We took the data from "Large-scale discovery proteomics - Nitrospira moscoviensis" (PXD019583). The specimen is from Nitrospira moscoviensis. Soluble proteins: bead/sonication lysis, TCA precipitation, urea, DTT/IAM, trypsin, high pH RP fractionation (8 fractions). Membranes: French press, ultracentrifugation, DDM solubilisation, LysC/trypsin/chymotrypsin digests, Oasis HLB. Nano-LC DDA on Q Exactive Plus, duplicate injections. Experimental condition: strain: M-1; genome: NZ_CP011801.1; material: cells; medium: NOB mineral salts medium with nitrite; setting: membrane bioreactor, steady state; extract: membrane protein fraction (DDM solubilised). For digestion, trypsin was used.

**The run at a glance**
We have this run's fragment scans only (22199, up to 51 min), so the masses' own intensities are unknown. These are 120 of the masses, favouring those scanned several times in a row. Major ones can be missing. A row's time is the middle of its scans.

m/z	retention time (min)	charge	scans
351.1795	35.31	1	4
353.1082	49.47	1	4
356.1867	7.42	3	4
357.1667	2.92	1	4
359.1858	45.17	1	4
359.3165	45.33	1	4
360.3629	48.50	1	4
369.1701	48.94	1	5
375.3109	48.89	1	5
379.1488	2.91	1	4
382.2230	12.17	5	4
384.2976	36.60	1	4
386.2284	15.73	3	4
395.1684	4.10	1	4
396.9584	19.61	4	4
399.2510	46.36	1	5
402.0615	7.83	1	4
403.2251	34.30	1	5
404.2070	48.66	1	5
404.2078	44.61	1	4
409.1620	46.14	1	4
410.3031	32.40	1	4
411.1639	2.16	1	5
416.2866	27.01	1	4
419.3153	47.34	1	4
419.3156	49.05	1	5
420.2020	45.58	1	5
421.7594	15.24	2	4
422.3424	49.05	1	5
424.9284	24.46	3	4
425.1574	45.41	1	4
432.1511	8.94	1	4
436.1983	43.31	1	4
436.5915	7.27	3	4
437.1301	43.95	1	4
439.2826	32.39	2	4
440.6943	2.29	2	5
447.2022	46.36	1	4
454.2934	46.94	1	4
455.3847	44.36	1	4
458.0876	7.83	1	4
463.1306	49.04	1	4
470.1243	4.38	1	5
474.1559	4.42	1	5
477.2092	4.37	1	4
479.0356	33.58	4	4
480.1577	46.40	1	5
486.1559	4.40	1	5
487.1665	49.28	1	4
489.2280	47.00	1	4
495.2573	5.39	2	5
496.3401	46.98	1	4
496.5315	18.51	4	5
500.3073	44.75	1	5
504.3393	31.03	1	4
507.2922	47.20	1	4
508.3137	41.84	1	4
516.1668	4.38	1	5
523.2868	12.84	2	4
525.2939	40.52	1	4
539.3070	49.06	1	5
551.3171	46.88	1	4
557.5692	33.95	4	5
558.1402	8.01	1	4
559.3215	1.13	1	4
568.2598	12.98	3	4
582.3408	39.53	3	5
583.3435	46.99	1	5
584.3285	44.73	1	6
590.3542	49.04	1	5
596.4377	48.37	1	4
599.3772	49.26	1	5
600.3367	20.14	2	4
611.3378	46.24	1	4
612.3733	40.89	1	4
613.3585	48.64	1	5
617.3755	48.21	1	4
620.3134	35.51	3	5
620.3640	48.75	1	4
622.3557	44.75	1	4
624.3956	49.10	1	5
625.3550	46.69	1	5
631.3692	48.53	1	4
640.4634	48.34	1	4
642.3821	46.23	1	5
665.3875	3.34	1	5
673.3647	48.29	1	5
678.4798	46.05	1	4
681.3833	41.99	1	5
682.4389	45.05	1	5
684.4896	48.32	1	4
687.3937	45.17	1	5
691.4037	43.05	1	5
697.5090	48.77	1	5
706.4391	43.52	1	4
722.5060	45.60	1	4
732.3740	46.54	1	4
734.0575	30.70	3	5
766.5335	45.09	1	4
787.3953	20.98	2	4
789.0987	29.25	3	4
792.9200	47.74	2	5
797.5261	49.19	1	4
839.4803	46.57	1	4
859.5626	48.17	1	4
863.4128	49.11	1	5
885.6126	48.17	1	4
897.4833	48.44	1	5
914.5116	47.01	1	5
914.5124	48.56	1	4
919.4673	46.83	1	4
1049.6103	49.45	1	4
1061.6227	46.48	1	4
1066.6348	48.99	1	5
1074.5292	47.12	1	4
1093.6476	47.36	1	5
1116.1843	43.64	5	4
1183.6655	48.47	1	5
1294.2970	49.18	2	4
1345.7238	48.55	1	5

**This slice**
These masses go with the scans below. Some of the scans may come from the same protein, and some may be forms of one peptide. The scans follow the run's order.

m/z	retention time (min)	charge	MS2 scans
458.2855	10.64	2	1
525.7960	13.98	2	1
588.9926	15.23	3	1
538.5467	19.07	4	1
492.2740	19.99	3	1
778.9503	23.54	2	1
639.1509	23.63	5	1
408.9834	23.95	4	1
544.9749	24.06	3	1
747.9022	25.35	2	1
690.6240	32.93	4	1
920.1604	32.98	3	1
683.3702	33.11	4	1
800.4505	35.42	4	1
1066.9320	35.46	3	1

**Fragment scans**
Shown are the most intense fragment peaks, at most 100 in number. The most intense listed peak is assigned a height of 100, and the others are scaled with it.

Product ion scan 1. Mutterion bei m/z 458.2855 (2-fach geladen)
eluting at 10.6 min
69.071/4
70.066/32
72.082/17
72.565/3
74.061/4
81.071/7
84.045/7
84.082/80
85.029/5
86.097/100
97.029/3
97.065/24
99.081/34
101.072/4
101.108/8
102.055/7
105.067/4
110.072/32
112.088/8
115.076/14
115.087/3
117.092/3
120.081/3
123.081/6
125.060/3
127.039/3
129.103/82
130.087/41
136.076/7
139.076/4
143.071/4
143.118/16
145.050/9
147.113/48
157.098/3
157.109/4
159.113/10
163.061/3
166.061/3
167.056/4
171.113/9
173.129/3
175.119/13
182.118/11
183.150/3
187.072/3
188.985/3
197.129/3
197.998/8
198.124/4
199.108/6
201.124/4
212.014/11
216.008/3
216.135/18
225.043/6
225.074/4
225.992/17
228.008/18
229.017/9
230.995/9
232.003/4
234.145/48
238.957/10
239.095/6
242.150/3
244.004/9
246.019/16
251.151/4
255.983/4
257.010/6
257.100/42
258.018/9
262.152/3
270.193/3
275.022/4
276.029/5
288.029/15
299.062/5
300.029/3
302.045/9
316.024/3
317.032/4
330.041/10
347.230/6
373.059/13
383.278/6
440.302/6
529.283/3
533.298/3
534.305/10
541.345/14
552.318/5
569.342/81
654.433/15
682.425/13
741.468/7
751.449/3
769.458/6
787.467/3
Candidates:
1) RLIGEISK 99%
Protein: Lipoprotein (NITMOv2_3711, A0A0K2GGL1)
Annotated peaks:
84.045  imm(E-H2O)
84.082  imm(K-NH3)
86.097  imm(L/I)
101.108  imm(K)
102.055  imm(E)
112.088  imm(R-NH3)
129.103  y1-H2O
130.087  y1-NH3
147.113  y1
216.135  y2-H2O
234.145  y2
270.193  b2
347.230  y3
383.278  b3
440.302  b4
533.298  y5
541.345  a5
552.318  b5-NH3
569.342  b5
654.433  a6
682.425  b6
741.468  a7
751.449  b7-H2O
769.458  b7

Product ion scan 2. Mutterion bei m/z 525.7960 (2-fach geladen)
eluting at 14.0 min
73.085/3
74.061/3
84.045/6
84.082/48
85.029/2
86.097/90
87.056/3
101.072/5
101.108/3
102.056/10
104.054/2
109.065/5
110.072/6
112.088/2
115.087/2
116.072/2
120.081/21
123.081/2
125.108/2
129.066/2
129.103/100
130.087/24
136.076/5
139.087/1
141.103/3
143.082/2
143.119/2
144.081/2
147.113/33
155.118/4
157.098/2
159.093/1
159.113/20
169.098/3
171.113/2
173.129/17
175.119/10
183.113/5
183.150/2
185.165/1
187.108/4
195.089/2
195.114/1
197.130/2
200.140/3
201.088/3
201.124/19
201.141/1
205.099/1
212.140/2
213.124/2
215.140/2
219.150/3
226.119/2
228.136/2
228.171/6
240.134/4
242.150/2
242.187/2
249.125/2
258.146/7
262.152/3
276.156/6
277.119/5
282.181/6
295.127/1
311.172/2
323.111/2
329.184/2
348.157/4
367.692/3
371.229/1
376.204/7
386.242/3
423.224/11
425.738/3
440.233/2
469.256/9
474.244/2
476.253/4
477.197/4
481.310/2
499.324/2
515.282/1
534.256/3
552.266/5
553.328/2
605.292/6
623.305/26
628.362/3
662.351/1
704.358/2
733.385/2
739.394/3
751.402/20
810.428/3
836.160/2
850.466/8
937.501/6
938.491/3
Candidates:
1) LSVKAEFEK 99%
Protein: Lipoprotein (NITMOv2_3711, A0A0K2GGL1)
Annotated peaks:
84.045  imm(E-H2O)
84.082  imm(K-NH3)
86.097  imm(L/I)
101.108  imm(K)
102.056  imm(E)
120.081  imm(F)
129.103  y1-H2O
130.087  y1-NH3
147.113  y1
159.113  SV-CO internal
169.098  SV-H2O internal
173.129  a2
183.113  b2-H2O
187.108  SV internal
200.140  KA internal
201.088  AE internal
201.124  b2
228.171  VK internal
249.125  EF-CO internal
258.146  y2-H2O
276.156  y2
277.119  EF internal
282.181  b3-H2O
311.172  KAE-H2O internal
329.184  KAE internal
348.157  AEF internal
367.692  y6-NH3++
376.204  y6++
386.242  SVKA internal
423.224  y3
425.738  y7++
469.256  y8++
476.253  KAEF internal
477.197  AEFE internal
481.310  b5-H2O
499.324  b5
534.256  y4-H2O
552.266  y4
605.292  y5-H2O
623.305  y5
628.362  b6
733.385  y6-H2O
751.402  y6
850.466  y7
937.501  y8

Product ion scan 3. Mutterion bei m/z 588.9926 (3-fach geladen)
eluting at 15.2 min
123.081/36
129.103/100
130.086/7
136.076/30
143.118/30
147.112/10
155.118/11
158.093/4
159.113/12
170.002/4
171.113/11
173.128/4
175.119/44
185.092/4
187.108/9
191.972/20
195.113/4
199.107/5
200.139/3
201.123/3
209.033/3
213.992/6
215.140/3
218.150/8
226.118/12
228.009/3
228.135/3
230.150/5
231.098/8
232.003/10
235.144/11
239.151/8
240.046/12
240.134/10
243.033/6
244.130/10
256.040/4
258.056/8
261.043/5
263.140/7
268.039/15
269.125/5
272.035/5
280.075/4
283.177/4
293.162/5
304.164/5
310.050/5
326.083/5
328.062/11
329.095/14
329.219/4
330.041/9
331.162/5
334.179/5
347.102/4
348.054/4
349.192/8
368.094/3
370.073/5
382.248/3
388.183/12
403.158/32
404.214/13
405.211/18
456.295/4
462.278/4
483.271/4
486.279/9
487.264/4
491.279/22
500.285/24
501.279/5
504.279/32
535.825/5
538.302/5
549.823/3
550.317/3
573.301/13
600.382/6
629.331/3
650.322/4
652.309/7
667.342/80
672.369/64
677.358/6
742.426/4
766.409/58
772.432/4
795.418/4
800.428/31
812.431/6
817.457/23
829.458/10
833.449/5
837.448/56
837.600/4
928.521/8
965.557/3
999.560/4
Candidates:
1) VSLRTDQKAVYVTER 99%
Protein: Lipoprotein (NITMOv2_3711, A0A0K2GGL1)
Annotated peaks:
136.076  imm(Y)
143.118  AV-CO internal
158.093  y1-NH3
159.113  a2
171.113  AV internal
173.128  SL-CO internal
175.119  y1
187.108  b2
200.139  KA internal
201.123  SL internal
231.098  TE internal
235.144  VY-CO internal
244.130  y4-NH3++
263.140  VY internal
304.164  y2
334.179  y5++
388.183  y3-NH3
405.211  y3
456.295  b4
483.271  y8++
491.279  b9-H2O++
500.285  b9++
504.279  y4
538.302  y9-H2O++
549.823  b10++
650.322  y5-NH3
667.342  y5
672.369  b6
766.409  y6
772.432  a7
800.428  b7
833.449  y14++
837.448  y7
928.521  b8
965.557  y8
999.560  b9

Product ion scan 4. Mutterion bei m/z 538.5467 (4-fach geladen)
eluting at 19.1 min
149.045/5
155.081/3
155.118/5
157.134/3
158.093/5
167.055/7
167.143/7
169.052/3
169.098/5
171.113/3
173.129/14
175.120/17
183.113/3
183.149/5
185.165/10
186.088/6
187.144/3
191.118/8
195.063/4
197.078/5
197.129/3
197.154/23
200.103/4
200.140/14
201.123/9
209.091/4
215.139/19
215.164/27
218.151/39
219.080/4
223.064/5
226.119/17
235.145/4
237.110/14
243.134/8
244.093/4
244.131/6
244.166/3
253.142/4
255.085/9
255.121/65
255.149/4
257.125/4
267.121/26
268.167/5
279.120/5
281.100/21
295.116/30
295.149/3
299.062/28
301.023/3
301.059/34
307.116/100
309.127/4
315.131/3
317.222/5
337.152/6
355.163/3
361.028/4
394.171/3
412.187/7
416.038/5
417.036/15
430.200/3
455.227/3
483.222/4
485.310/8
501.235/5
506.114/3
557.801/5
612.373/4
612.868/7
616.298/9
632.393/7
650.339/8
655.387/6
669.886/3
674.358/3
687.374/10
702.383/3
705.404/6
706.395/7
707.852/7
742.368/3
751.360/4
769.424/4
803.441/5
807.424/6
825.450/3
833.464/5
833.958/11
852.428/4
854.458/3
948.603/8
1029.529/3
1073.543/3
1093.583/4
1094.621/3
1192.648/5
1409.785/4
Candidates:
1) IEDKGAQADQFPRPLPAVAK 90%
Protein: Lipoprotein (NITMOv2_3711, A0A0K2GGL1)
Annotated peaks:
200.140  y2-H2O
201.123  y2-NH3
215.139  a2
218.151  y2
243.134  b2
317.222  y3
485.310  y5
612.373  y11++
669.886  y12++
705.404  y13++
742.368  b7
769.424  y14++
833.464  y16++
948.603  y9
1409.785  y13

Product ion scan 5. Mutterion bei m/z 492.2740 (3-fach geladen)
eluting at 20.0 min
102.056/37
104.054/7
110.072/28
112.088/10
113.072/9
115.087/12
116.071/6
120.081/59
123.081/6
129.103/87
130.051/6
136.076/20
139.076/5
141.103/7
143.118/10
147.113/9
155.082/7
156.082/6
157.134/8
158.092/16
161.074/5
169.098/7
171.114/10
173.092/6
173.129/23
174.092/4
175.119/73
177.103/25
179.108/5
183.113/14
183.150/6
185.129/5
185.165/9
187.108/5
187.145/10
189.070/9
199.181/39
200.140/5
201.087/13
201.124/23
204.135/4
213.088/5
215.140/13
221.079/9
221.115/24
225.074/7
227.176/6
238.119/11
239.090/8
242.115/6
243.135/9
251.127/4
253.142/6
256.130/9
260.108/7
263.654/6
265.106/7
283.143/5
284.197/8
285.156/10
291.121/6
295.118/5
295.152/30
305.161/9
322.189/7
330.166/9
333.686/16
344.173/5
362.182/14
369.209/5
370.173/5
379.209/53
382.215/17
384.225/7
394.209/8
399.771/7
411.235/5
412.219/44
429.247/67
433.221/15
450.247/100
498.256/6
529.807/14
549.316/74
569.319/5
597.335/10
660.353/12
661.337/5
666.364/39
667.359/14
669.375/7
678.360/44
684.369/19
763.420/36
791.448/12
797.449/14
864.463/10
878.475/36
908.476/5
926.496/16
Candidates:
1) KVSNPASLEVAGFR 99%
Protein: Lipoprotein (NITMOv2_3711, A0A0K2GGL1)
Annotated peaks:
102.056  imm(E)
112.088  imm(R-NH3)
120.081  imm(F)
141.103  PA-CO internal
143.118  VA-CO internal
158.092  y1-NH3
169.098  PA internal
171.114  VA internal
173.129  SL-CO internal
175.119  y1
183.113  SL-H2O internal
187.108  VS internal
201.124  SL internal
215.140  LE-CO internal
238.119  PAS-H2O internal
243.135  LE internal
256.130  PAS internal
263.654  b5++
283.143  NPA internal
305.161  y2-NH3
322.189  y2
330.166  SLE internal
333.686  b7-H2O++
362.182  y3-NH3
370.173  SNPA internal
379.209  y3
411.235  b4-H2O
412.219  b4-NH3
429.247  b4
433.221  y4-NH3
450.247  y4
498.256  PASLE internal
549.316  y5
597.335  b6
660.353  y6-H2O
661.337  y6-NH3
666.364  b7-H2O
678.360  y6
684.369  b7
791.448  y7
797.449  b8
878.475  y8
926.496  b9

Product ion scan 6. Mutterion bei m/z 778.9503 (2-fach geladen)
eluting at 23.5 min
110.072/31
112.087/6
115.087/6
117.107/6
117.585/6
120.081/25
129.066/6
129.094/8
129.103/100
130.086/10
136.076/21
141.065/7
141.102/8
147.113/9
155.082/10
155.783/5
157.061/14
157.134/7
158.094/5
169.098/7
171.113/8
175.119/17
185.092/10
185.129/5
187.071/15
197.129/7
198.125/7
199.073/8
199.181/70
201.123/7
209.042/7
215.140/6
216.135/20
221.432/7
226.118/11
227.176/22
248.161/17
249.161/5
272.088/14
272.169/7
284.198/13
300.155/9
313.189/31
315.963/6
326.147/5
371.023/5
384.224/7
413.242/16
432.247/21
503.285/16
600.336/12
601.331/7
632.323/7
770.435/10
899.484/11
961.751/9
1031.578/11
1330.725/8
Candidates:
1) LIGEISKALEAPSKT 99%
Protein: Lipoprotein (NITMOv2_3711, A0A0K2GGL1)
Annotated peaks:
199.181  a2
227.176  b2
248.161  y2
284.198  b3
300.155  IGE internal
313.189  PSK internal
384.224  APSK internal
413.242  b4
432.247  y4
503.285  y5
632.323  y6
770.435  precursor-NH3++
1031.578  y10
1330.725  y13

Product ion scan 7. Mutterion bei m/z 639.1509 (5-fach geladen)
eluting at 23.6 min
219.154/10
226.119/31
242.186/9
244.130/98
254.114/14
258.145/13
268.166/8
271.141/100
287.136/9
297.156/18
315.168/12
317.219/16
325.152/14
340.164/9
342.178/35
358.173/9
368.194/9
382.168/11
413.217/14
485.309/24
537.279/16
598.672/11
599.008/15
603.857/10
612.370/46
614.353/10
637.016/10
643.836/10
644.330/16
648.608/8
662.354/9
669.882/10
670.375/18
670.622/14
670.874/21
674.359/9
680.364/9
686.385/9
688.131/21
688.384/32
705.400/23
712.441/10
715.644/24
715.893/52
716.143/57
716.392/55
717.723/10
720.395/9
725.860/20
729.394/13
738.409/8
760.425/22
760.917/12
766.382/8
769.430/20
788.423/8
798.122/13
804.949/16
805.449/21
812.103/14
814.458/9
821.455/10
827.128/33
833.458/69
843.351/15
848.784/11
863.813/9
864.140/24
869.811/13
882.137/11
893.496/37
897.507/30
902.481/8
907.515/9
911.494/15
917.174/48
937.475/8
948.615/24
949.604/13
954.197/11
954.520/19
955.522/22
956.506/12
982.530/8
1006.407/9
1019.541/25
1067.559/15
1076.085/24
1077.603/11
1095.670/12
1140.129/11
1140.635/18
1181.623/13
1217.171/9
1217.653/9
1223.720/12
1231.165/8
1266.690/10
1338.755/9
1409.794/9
Relative to scan 4, the neutral mass is about 1040.56 Da heavier. Recurring here: scan 4's y3, y5, y11++, y12++, y13, y13++, y14++ and y16++.
Candidates:
1) TAAAQAAQSLKIEDKGAQADQFPRPLPAVAK 99%
Protein: Lipoprotein (NITMOv2_3711, A0A0K2GGL1)
Annotated peaks:
226.119  b3-H2O
242.186  LK internal
244.130  b3
268.166  PAV internal
271.141  AAQ internal
287.136  AQS internal
297.156  b4-H2O
315.168  b4
317.219  y3
342.178  AAAQ internal
358.173  AAQS internal
485.309  y5
598.672  y17+++
599.008  y17+++ isotope
603.857  y11-NH3++
612.370  y11++
637.016  y18+++
669.882  y12++
705.400  y13++
717.723  y20+++
760.425  y21+++
760.917  y14-NH3++
769.430  y14++
798.122  y22+++
804.949  y15++
805.449  y15++ isotope
827.128  y23+++
833.458  y16++
869.811  y24+++
893.496  y25+++
897.507  y17++
917.174  y26+++
1019.541  y19++
1076.085  y20++
1095.670  y10
1140.129  y21++
1140.635  y21++ isotope
1223.720  y11
1338.755  y12
1409.794  y13

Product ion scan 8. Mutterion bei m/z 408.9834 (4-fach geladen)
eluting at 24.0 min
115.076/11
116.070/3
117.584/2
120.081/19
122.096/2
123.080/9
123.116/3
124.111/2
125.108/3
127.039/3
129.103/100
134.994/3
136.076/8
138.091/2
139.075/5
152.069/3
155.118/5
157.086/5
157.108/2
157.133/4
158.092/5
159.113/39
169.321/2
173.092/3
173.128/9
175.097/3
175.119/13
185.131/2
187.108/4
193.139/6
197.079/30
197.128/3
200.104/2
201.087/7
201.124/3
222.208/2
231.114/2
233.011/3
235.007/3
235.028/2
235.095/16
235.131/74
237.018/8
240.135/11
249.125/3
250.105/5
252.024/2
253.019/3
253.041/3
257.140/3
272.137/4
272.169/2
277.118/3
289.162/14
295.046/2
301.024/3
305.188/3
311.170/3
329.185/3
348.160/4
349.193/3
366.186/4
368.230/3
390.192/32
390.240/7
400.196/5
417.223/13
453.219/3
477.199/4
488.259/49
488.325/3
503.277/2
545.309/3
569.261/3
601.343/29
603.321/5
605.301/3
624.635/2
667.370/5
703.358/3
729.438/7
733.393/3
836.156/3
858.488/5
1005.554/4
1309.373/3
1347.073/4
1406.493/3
Compared with scan 2, this peptide measures about 582.33 Da heavier. Recurring here: that scan's b2. Shifted by that mass, divided by the ion's charge: scan 2's y1 to 729.438 (y7 here), y2 to 858.488 (y8 here), y3 to 1005.554 (y9 here), y6++ to 667.370 (y12++ here).
Candidates:
1) LSVKAEFEKIAQGGR 99%
Protein: Lipoprotein (NITMOv2_3711, A0A0K2GGL1)
Annotated peaks:
120.081  imm(F)
157.108  y1-H2O
158.092  y1-NH3
173.128  a2
175.119  y1
201.124  b2
272.137  y3-NH3
289.162  y3
311.170  KAE-H2O internal
329.185  KAE internal
400.196  y4-NH3
417.223  y4
477.199  AEFE internal
488.259  y5
503.277  y9++
601.343  y6
603.321  y11++
667.370  y12++
729.438  y7
858.488  y8
1005.554  y9

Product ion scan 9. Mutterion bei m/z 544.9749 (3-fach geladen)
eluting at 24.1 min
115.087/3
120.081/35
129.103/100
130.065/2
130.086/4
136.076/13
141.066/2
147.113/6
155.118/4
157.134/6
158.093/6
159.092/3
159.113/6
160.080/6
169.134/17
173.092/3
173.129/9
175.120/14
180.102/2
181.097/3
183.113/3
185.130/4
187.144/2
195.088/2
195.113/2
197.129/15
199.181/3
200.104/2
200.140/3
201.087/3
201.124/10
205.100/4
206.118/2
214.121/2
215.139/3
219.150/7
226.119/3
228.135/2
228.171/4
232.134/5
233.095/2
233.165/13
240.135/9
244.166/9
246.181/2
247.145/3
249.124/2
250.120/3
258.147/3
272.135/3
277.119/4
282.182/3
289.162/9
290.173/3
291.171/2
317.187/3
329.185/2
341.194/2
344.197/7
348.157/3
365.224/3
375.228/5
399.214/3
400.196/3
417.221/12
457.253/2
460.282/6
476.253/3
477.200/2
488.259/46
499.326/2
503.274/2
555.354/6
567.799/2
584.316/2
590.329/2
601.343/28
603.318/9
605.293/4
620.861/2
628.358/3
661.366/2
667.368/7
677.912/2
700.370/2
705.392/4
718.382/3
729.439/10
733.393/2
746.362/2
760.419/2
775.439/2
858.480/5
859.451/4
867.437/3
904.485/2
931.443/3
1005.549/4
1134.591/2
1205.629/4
The same neutral mass as scan 8, in a different charge state and at about the same time. Shared peaks include that scan's y5, y6, y7, y8, y9, y9++, y11++ and y12++.
Candidates:
1) LSVKAEFEKIAQGGR 99%
Protein: Lipoprotein (NITMOv2_3711, A0A0K2GGL1)
Annotated peaks:
120.081  imm(F)
158.093  y1-NH3
173.129  a2
175.120  y1
183.113  b2-H2O
201.124  b2
272.135  y3-NH3
282.182  b3-H2O
289.162  y3
329.185  KAE internal
348.157  AEF internal
365.224  y7++
399.214  y4-H2O
400.196  y4-NH3
417.221  y4
476.253  KAEF internal
477.200  AEFE internal
488.259  y5
499.326  b5
503.274  y9++
567.799  y10++
584.316  y6-NH3
601.343  y6
603.318  y11++
667.368  y12++
729.439  y7
760.419  y14++
775.439  b7
858.480  y8
904.485  b8
1005.549  y9
1134.591  y10
1205.629  y11

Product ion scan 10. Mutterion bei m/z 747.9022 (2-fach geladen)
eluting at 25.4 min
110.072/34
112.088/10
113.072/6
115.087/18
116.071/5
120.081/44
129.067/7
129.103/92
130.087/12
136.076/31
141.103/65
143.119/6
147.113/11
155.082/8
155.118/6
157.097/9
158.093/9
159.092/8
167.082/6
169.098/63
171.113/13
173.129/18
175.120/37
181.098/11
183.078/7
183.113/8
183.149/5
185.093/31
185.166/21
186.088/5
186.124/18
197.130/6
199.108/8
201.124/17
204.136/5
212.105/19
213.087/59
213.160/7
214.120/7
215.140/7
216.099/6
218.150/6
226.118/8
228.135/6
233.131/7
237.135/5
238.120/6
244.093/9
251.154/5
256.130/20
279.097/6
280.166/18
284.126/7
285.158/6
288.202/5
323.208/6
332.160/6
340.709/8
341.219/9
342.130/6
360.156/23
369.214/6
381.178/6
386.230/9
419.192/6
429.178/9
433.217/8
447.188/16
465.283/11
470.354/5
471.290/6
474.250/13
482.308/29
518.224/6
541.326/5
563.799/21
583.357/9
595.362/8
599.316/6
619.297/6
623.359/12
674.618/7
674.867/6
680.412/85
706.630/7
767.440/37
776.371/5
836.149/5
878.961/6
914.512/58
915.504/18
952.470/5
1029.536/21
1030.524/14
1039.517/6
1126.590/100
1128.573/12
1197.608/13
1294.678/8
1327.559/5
Candidates:
1) LSPAPDFSPTPPLR 99%
Protein: Squalene--hopene cyclase (shc, A0A0K2G895)
Annotated peaks:
112.088  imm(R-NH3)
120.081  imm(F)
158.093  y1-NH3
173.129  a2
175.120  y1
183.113  b2-H2O
201.124  b2
238.120  SPA-H2O internal
256.130  SPA internal
280.166  b3-H2O
284.126  APD internal
288.202  y2
332.160  FSP internal
341.219  a4
360.156  PDF internal
369.214  b4
381.178  PAPD internal
447.188  PDFS internal
465.283  y4-NH3
482.308  y4
563.799  y10++
583.357  y5
599.316  y11++
680.412  y6
767.440  y7
914.512  y8
1029.536  y9
1126.590  y10
1294.678  y12

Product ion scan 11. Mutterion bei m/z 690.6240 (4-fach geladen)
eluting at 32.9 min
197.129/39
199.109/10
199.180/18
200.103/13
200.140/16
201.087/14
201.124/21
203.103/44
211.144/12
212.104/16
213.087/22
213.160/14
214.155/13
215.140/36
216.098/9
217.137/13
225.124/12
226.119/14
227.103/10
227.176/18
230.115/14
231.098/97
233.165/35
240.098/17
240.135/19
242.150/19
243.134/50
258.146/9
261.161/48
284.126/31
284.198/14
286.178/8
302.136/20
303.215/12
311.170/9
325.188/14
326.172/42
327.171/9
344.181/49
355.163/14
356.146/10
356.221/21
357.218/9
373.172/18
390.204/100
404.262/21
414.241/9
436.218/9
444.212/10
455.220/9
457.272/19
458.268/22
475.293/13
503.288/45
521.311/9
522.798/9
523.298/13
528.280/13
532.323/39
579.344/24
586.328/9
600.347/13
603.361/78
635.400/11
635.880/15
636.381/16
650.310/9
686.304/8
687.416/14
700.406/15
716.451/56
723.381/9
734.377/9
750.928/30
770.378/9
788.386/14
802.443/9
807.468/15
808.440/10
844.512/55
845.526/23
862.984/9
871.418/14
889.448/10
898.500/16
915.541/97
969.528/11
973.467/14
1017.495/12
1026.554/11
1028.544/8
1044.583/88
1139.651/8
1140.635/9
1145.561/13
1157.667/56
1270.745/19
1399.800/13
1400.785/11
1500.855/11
Candidates:
1) ATEAAKSETQQLTELLEAQLAQTKR picked at isotope +1 98%
Protein: Lipoprotein (NITMOv2_3711, A0A0K2GGL1)
Annotated peaks:
197.129  LT-H2O internal
199.180  LL-CO internal
200.103  AQ internal
200.140  AK internal
201.087  EA internal
203.103  TE-CO internal
212.104  TQ-H2O internal
213.087  TE-H2O internal
214.155  QL-CO internal
215.140  LT internal
225.124  EL-H2O internal
227.176  LL internal
230.115  TQ internal
231.098  TE internal
242.150  QL internal
243.134  EL internal
258.146  y4-NH3++
284.126  b3-H2O
302.136  b3
303.215  y2
326.172  LTE-H2O internal
344.181  LTE internal
355.163  b4-H2O
356.221  ELL internal
373.172  b4
404.262  y3
414.241  y7-NH3++
436.218  b9-H2O++
444.212  b5
457.272  LTEL internal
458.268  y8++
522.798  y9++
523.298  y9++ isotope
532.323  y4
579.344  y10++
586.328  y5-NH3
603.361  y5
635.880  y11++
636.381  y11++ isotope
700.406  y12++
716.451  y6
750.928  y13++
770.378  b8-H2O
788.386  b8
807.468  y14++
844.512  y7
862.984  y15-NH3++
871.418  b9-H2O
889.448  b9
898.500  y8-NH3
915.541  y8
1017.495  b10
1026.554  y9-H2O
1044.583  y9
1139.651  y10-H2O
1140.635  y10-NH3
1145.561  b11
1157.667  y10
1270.745  y11
1399.800  y12
1500.855  y13

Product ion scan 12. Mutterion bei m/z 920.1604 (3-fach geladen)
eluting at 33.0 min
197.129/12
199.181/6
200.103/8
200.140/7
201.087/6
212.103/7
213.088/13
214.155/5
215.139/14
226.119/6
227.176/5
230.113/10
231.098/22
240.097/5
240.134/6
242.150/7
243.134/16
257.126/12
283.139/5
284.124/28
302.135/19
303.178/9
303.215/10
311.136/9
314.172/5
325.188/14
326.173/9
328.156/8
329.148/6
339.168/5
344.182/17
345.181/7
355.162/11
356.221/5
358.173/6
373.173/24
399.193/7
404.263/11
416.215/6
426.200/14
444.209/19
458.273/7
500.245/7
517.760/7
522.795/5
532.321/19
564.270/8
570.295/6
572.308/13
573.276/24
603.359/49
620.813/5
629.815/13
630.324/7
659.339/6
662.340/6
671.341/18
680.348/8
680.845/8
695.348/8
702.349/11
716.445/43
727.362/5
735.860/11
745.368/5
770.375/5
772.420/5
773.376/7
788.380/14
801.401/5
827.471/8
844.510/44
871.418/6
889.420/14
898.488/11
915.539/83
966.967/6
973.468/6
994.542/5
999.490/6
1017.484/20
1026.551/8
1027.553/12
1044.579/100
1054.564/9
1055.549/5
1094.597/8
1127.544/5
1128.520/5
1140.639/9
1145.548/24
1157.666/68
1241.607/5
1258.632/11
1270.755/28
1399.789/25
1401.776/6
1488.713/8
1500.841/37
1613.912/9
Candidates:
1) ATEAAKSETQQLTELLEAQLAQTKR 99%
Protein: Lipoprotein (NITMOv2_3711, A0A0K2GGL1)
Annotated peaks:
197.129  LT-H2O internal
199.181  LL-CO internal
200.103  AQ internal
200.140  AK internal
201.087  EA internal
212.103  TQ-H2O internal
213.088  TE-H2O internal
214.155  QL-CO internal
215.139  LT internal
227.176  LL internal
230.113  TQ internal
231.098  TE internal
242.150  QL internal
243.134  EL internal
257.126  QQ internal
284.124  b3-H2O
302.135  b3
303.215  y2
311.136  EAQ-H2O internal
314.172  LEA internal
326.173  LTE-H2O internal
329.148  EAQ internal
344.182  LTE internal
355.162  b4-H2O
356.221  ELL internal
358.173  TQQ internal
373.173  b4
404.263  y3
416.215  a5
426.200  b5-H2O
444.209  b5
458.273  y8++
500.245  b10-H2O++
522.795  y9++
532.321  y4
564.270  b11-H2O++
572.308  b6
573.276  b11++
603.359  y5
620.813  b12-H2O++
629.815  b12++
659.339  b7
671.341  b13-H2O++
680.348  b13++
680.845  b13++ isotope
716.445  y6
735.860  b14-H2O++
770.375  b8-H2O
788.380  b8
801.401  b15++
827.471  y7-NH3
844.510  y7
871.418  b9-H2O
889.420  b9
915.539  y8
999.490  b10-H2O
1017.484  b10
1027.553  y9-NH3
1044.579  y9
1127.544  b11-H2O
1128.520  b11-NH3
1140.639  y10-NH3
1145.548  b11
1157.666  y10
1241.607  b12-NH3
1258.632  b12
1270.755  y11
1399.789  y12
1488.713  b14
1500.841  y13
1613.912  y14

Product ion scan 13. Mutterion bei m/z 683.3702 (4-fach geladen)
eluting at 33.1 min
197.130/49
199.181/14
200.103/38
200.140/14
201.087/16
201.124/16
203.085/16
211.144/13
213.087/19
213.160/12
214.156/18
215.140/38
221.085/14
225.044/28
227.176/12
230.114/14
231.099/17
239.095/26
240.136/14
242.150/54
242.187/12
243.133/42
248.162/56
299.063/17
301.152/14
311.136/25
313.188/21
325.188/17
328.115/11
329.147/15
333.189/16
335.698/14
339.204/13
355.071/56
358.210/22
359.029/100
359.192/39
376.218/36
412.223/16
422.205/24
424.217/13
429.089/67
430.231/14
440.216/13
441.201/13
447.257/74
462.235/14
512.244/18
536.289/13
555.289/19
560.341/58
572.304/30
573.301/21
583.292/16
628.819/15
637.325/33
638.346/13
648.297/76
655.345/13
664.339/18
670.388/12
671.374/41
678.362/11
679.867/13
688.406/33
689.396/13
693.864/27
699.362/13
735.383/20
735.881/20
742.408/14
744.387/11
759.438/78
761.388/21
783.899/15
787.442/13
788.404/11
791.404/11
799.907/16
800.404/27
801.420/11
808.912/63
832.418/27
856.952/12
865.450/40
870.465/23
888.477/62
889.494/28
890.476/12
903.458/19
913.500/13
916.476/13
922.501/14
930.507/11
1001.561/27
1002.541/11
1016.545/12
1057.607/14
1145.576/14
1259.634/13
Candidates:
1) KATEAAKSETQQLTELLEAQLAQTK 99%
Protein: Lipoprotein (NITMOv2_3711, A0A0K2GGL1)
Annotated peaks:
197.130  LT-H2O internal
199.181  LL-CO internal
200.103  AQ internal
200.140  b2
201.087  EA internal
213.087  TE-H2O internal
214.156  QL-CO internal
215.140  LT internal
227.176  LL internal
230.114  TQ internal
231.099  TE internal
242.150  QL internal
243.133  EL internal
248.162  y2
301.152  AQT internal
311.136  EAQ-H2O internal
313.188  AQL internal
329.147  EAQ internal
335.698  y6-H2O++
358.210  y3-H2O
359.192  y3-NH3
376.218  y3
412.223  b4-H2O
430.231  b4
447.257  y4
560.341  y5
572.304  b6
573.301  b11++
628.819  b12-NH3++
637.325  b12++
670.388  y6-H2O
671.374  y6-NH3
688.406  y6
693.864  b13++
735.383  b14-H2O++
735.881  b14-NH3++
742.408  y7-NH3
744.387  b14++
759.438  y7
787.442  b8
799.907  b15-H2O++
800.404  b15-NH3++
808.912  b15++
856.952  b16-NH3++
865.450  b16++
870.465  y8-H2O
888.477  y8
916.476  b9
1001.561  y9
1145.576  b11

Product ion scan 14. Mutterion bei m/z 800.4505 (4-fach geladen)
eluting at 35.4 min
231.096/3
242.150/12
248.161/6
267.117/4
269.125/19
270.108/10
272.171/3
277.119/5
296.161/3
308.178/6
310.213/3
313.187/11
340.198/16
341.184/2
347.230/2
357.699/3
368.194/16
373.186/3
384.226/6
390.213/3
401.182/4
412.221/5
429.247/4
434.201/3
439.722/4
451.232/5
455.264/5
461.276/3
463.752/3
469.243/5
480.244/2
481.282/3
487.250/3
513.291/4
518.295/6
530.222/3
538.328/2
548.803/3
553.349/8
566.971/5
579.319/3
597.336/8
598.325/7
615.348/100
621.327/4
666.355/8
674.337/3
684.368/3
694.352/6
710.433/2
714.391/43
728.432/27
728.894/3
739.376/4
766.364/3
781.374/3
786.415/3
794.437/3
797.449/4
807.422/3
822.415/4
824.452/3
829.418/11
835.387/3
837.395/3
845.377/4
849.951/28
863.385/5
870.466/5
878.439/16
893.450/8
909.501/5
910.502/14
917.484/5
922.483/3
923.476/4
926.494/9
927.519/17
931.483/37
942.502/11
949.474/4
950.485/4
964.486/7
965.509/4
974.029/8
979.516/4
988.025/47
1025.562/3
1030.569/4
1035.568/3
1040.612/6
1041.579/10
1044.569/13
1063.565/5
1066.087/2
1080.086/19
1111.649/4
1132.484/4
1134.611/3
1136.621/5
Compared with scan 5, the neutral mass is about 1723.97 Da heavier. Shared peaks include that scan's b4, b6, b7, b8 and b9.
Candidates:
1) KVSNPASLEVAGFRNQYLIALQALPGNVTK 99%
Protein: Lipoprotein (NITMOv2_3711, A0A0K2GGL1)
Annotated peaks:
242.150  LQ internal
248.161  y2
269.125  PGN internal
308.178  y6++
313.187  ALQ internal
347.230  y3
368.194  PGNV internal
384.226  ALQA internal
412.221  b4-NH3
429.247  b4
455.264  y9-H2O++
461.276  y4
463.752  b9++
469.243  PGNVT internal
513.291  b10++
518.295  y5
548.803  b11++
566.971  b16+++
597.336  b6
598.325  y6-NH3
615.348  y6
621.327  b17+++
666.355  b7-H2O
684.368  b7
728.432  y7
728.894  b14++
797.449  b8
824.452  b23+++
849.951  b16++
910.502  y9-NH3
922.483  b17-H2O++
926.494  b9
927.519  y9
931.483  b17++
979.516  b18-NH3++
988.025  b18++
1025.562  b10
1035.568  b19-H2O++
1040.612  y10
1044.569  b19++
1080.086  b20++
1111.649  y11
1136.621  b21++

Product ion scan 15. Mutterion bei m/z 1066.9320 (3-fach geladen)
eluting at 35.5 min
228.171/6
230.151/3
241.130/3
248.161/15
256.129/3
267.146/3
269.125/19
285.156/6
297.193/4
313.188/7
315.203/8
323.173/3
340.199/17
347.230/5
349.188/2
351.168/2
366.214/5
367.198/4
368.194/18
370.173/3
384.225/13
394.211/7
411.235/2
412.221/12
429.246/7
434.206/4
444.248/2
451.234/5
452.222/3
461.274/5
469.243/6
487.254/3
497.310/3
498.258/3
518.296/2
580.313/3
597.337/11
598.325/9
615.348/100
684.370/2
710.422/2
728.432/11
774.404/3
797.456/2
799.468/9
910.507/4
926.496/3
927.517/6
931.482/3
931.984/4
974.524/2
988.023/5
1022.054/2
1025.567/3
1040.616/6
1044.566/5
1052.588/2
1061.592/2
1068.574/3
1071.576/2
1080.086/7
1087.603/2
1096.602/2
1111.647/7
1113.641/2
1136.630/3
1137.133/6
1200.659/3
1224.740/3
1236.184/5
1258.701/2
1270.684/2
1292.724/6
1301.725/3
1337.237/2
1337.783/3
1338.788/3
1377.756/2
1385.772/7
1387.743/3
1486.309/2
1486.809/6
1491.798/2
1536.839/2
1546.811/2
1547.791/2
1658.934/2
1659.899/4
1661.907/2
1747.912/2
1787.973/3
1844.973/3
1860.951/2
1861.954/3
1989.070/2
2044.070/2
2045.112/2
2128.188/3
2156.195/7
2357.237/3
Same neutral mass as scan 14, in a different charge state and at about the same time. The peaks in common include that scan's y3, y4, y5, y6, y7, y9, y10 and y11.
Candidates:
1) KVSNPASLEVAGFRNQYLIALQALPGNVTK 99%
Protein: Lipoprotein (NITMOv2_3711, A0A0K2GGL1)
Annotated peaks:
228.171  b2
230.151  y2-H2O
248.161  y2
256.129  PAS internal
269.125  PGN internal
297.193  b3-H2O
313.188  ALQ internal
315.203  b3
347.230  y3
368.194  PGNV internal
370.173  SNPA internal
384.225  ALQA internal
411.235  b4-H2O
412.221  b4-NH3
429.246  b4
444.248  y4-NH3
461.274  y4
469.243  PGNVT internal
498.258  PASLE internal
518.296  y5
580.313  b6-NH3
597.337  b6
598.325  y6-NH3
615.348  y6
684.370  b7
710.422  y7-H2O
728.432  y7
797.456  b8
799.468  y8
910.507  y9-NH3
926.496  b9
927.517  y9
931.482  b17++
931.984  b17++ isotope
988.023  b18++
1025.567  b10
1040.616  y10
1044.566  b19++
1071.576  b20-NH3++
1080.086  b20++
1087.603  y20++
1096.602  b11
1111.647  y11
1136.630  b21++
1137.133  y21++
1200.659  b22++
1224.740  y12
1236.184  b23++
1292.724  b24++
1301.725  y24++
1337.237  y25++
1385.772  y26++
1486.309  y28++
1486.809  y28++ isotope
1861.954  b17
2156.195  y20-H2O

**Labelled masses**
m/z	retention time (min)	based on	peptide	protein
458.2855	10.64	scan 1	RLIGEISK	Lipoprotein (A0A0K2GGL1)
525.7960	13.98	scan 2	LSVKAEFEK	Lipoprotein (A0A0K2GGL1)
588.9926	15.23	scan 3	VSLRTDQKAVYVTER	Lipoprotein (A0A0K2GGL1)
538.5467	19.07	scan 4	IEDKGAQADQFPRPLPAVAK	Lipoprotein (A0A0K2GGL1)
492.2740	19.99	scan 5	KVSNPASLEVAGFR	Lipoprotein (A0A0K2GGL1)
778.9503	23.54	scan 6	LIGEISKALEAPSKT	Lipoprotein (A0A0K2GGL1)
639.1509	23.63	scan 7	TAAAQAAQSLKIEDKGAQADQFPRPLPAVAK	Lipoprotein (A0A0K2GGL1)
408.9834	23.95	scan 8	LSVKAEFEKIAQGGR	Lipoprotein (A0A0K2GGL1)
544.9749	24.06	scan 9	LSVKAEFEKIAQGGR	Lipoprotein (A0A0K2GGL1)
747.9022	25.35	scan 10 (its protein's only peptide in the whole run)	LSPAPDFSPTPPLR	shc (rests on one peptide)
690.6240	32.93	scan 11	ATEAAKSETQQLTELLEAQLAQTKR picked at isotope +1	Lipoprotein (A0A0K2GGL1)
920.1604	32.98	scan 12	ATEAAKSETQQLTELLEAQLAQTKR	Lipoprotein (A0A0K2GGL1)
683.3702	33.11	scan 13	KATEAAKSETQQLTELLEAQLAQTK	Lipoprotein (A0A0K2GGL1)
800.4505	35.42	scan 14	KVSNPASLEVAGFRNQYLIALQALPGNVTK	Lipoprotein (A0A0K2GGL1)
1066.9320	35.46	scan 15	KVSNPASLEVAGFRNQYLIALQALPGNVTK	Lipoprotein (A0A0K2GGL1)

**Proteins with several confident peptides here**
- Scans 1, 2, 3, 4, 5, 6, 7, 8, 9, 11, 12, 13, 14 and 15: 11 peptides of Lipoprotein (NITMOv2_3711, A0A0K2GGL1). These scans cover residues 85-110, 118-148, 163-222 and 237-252 of its 252 residues.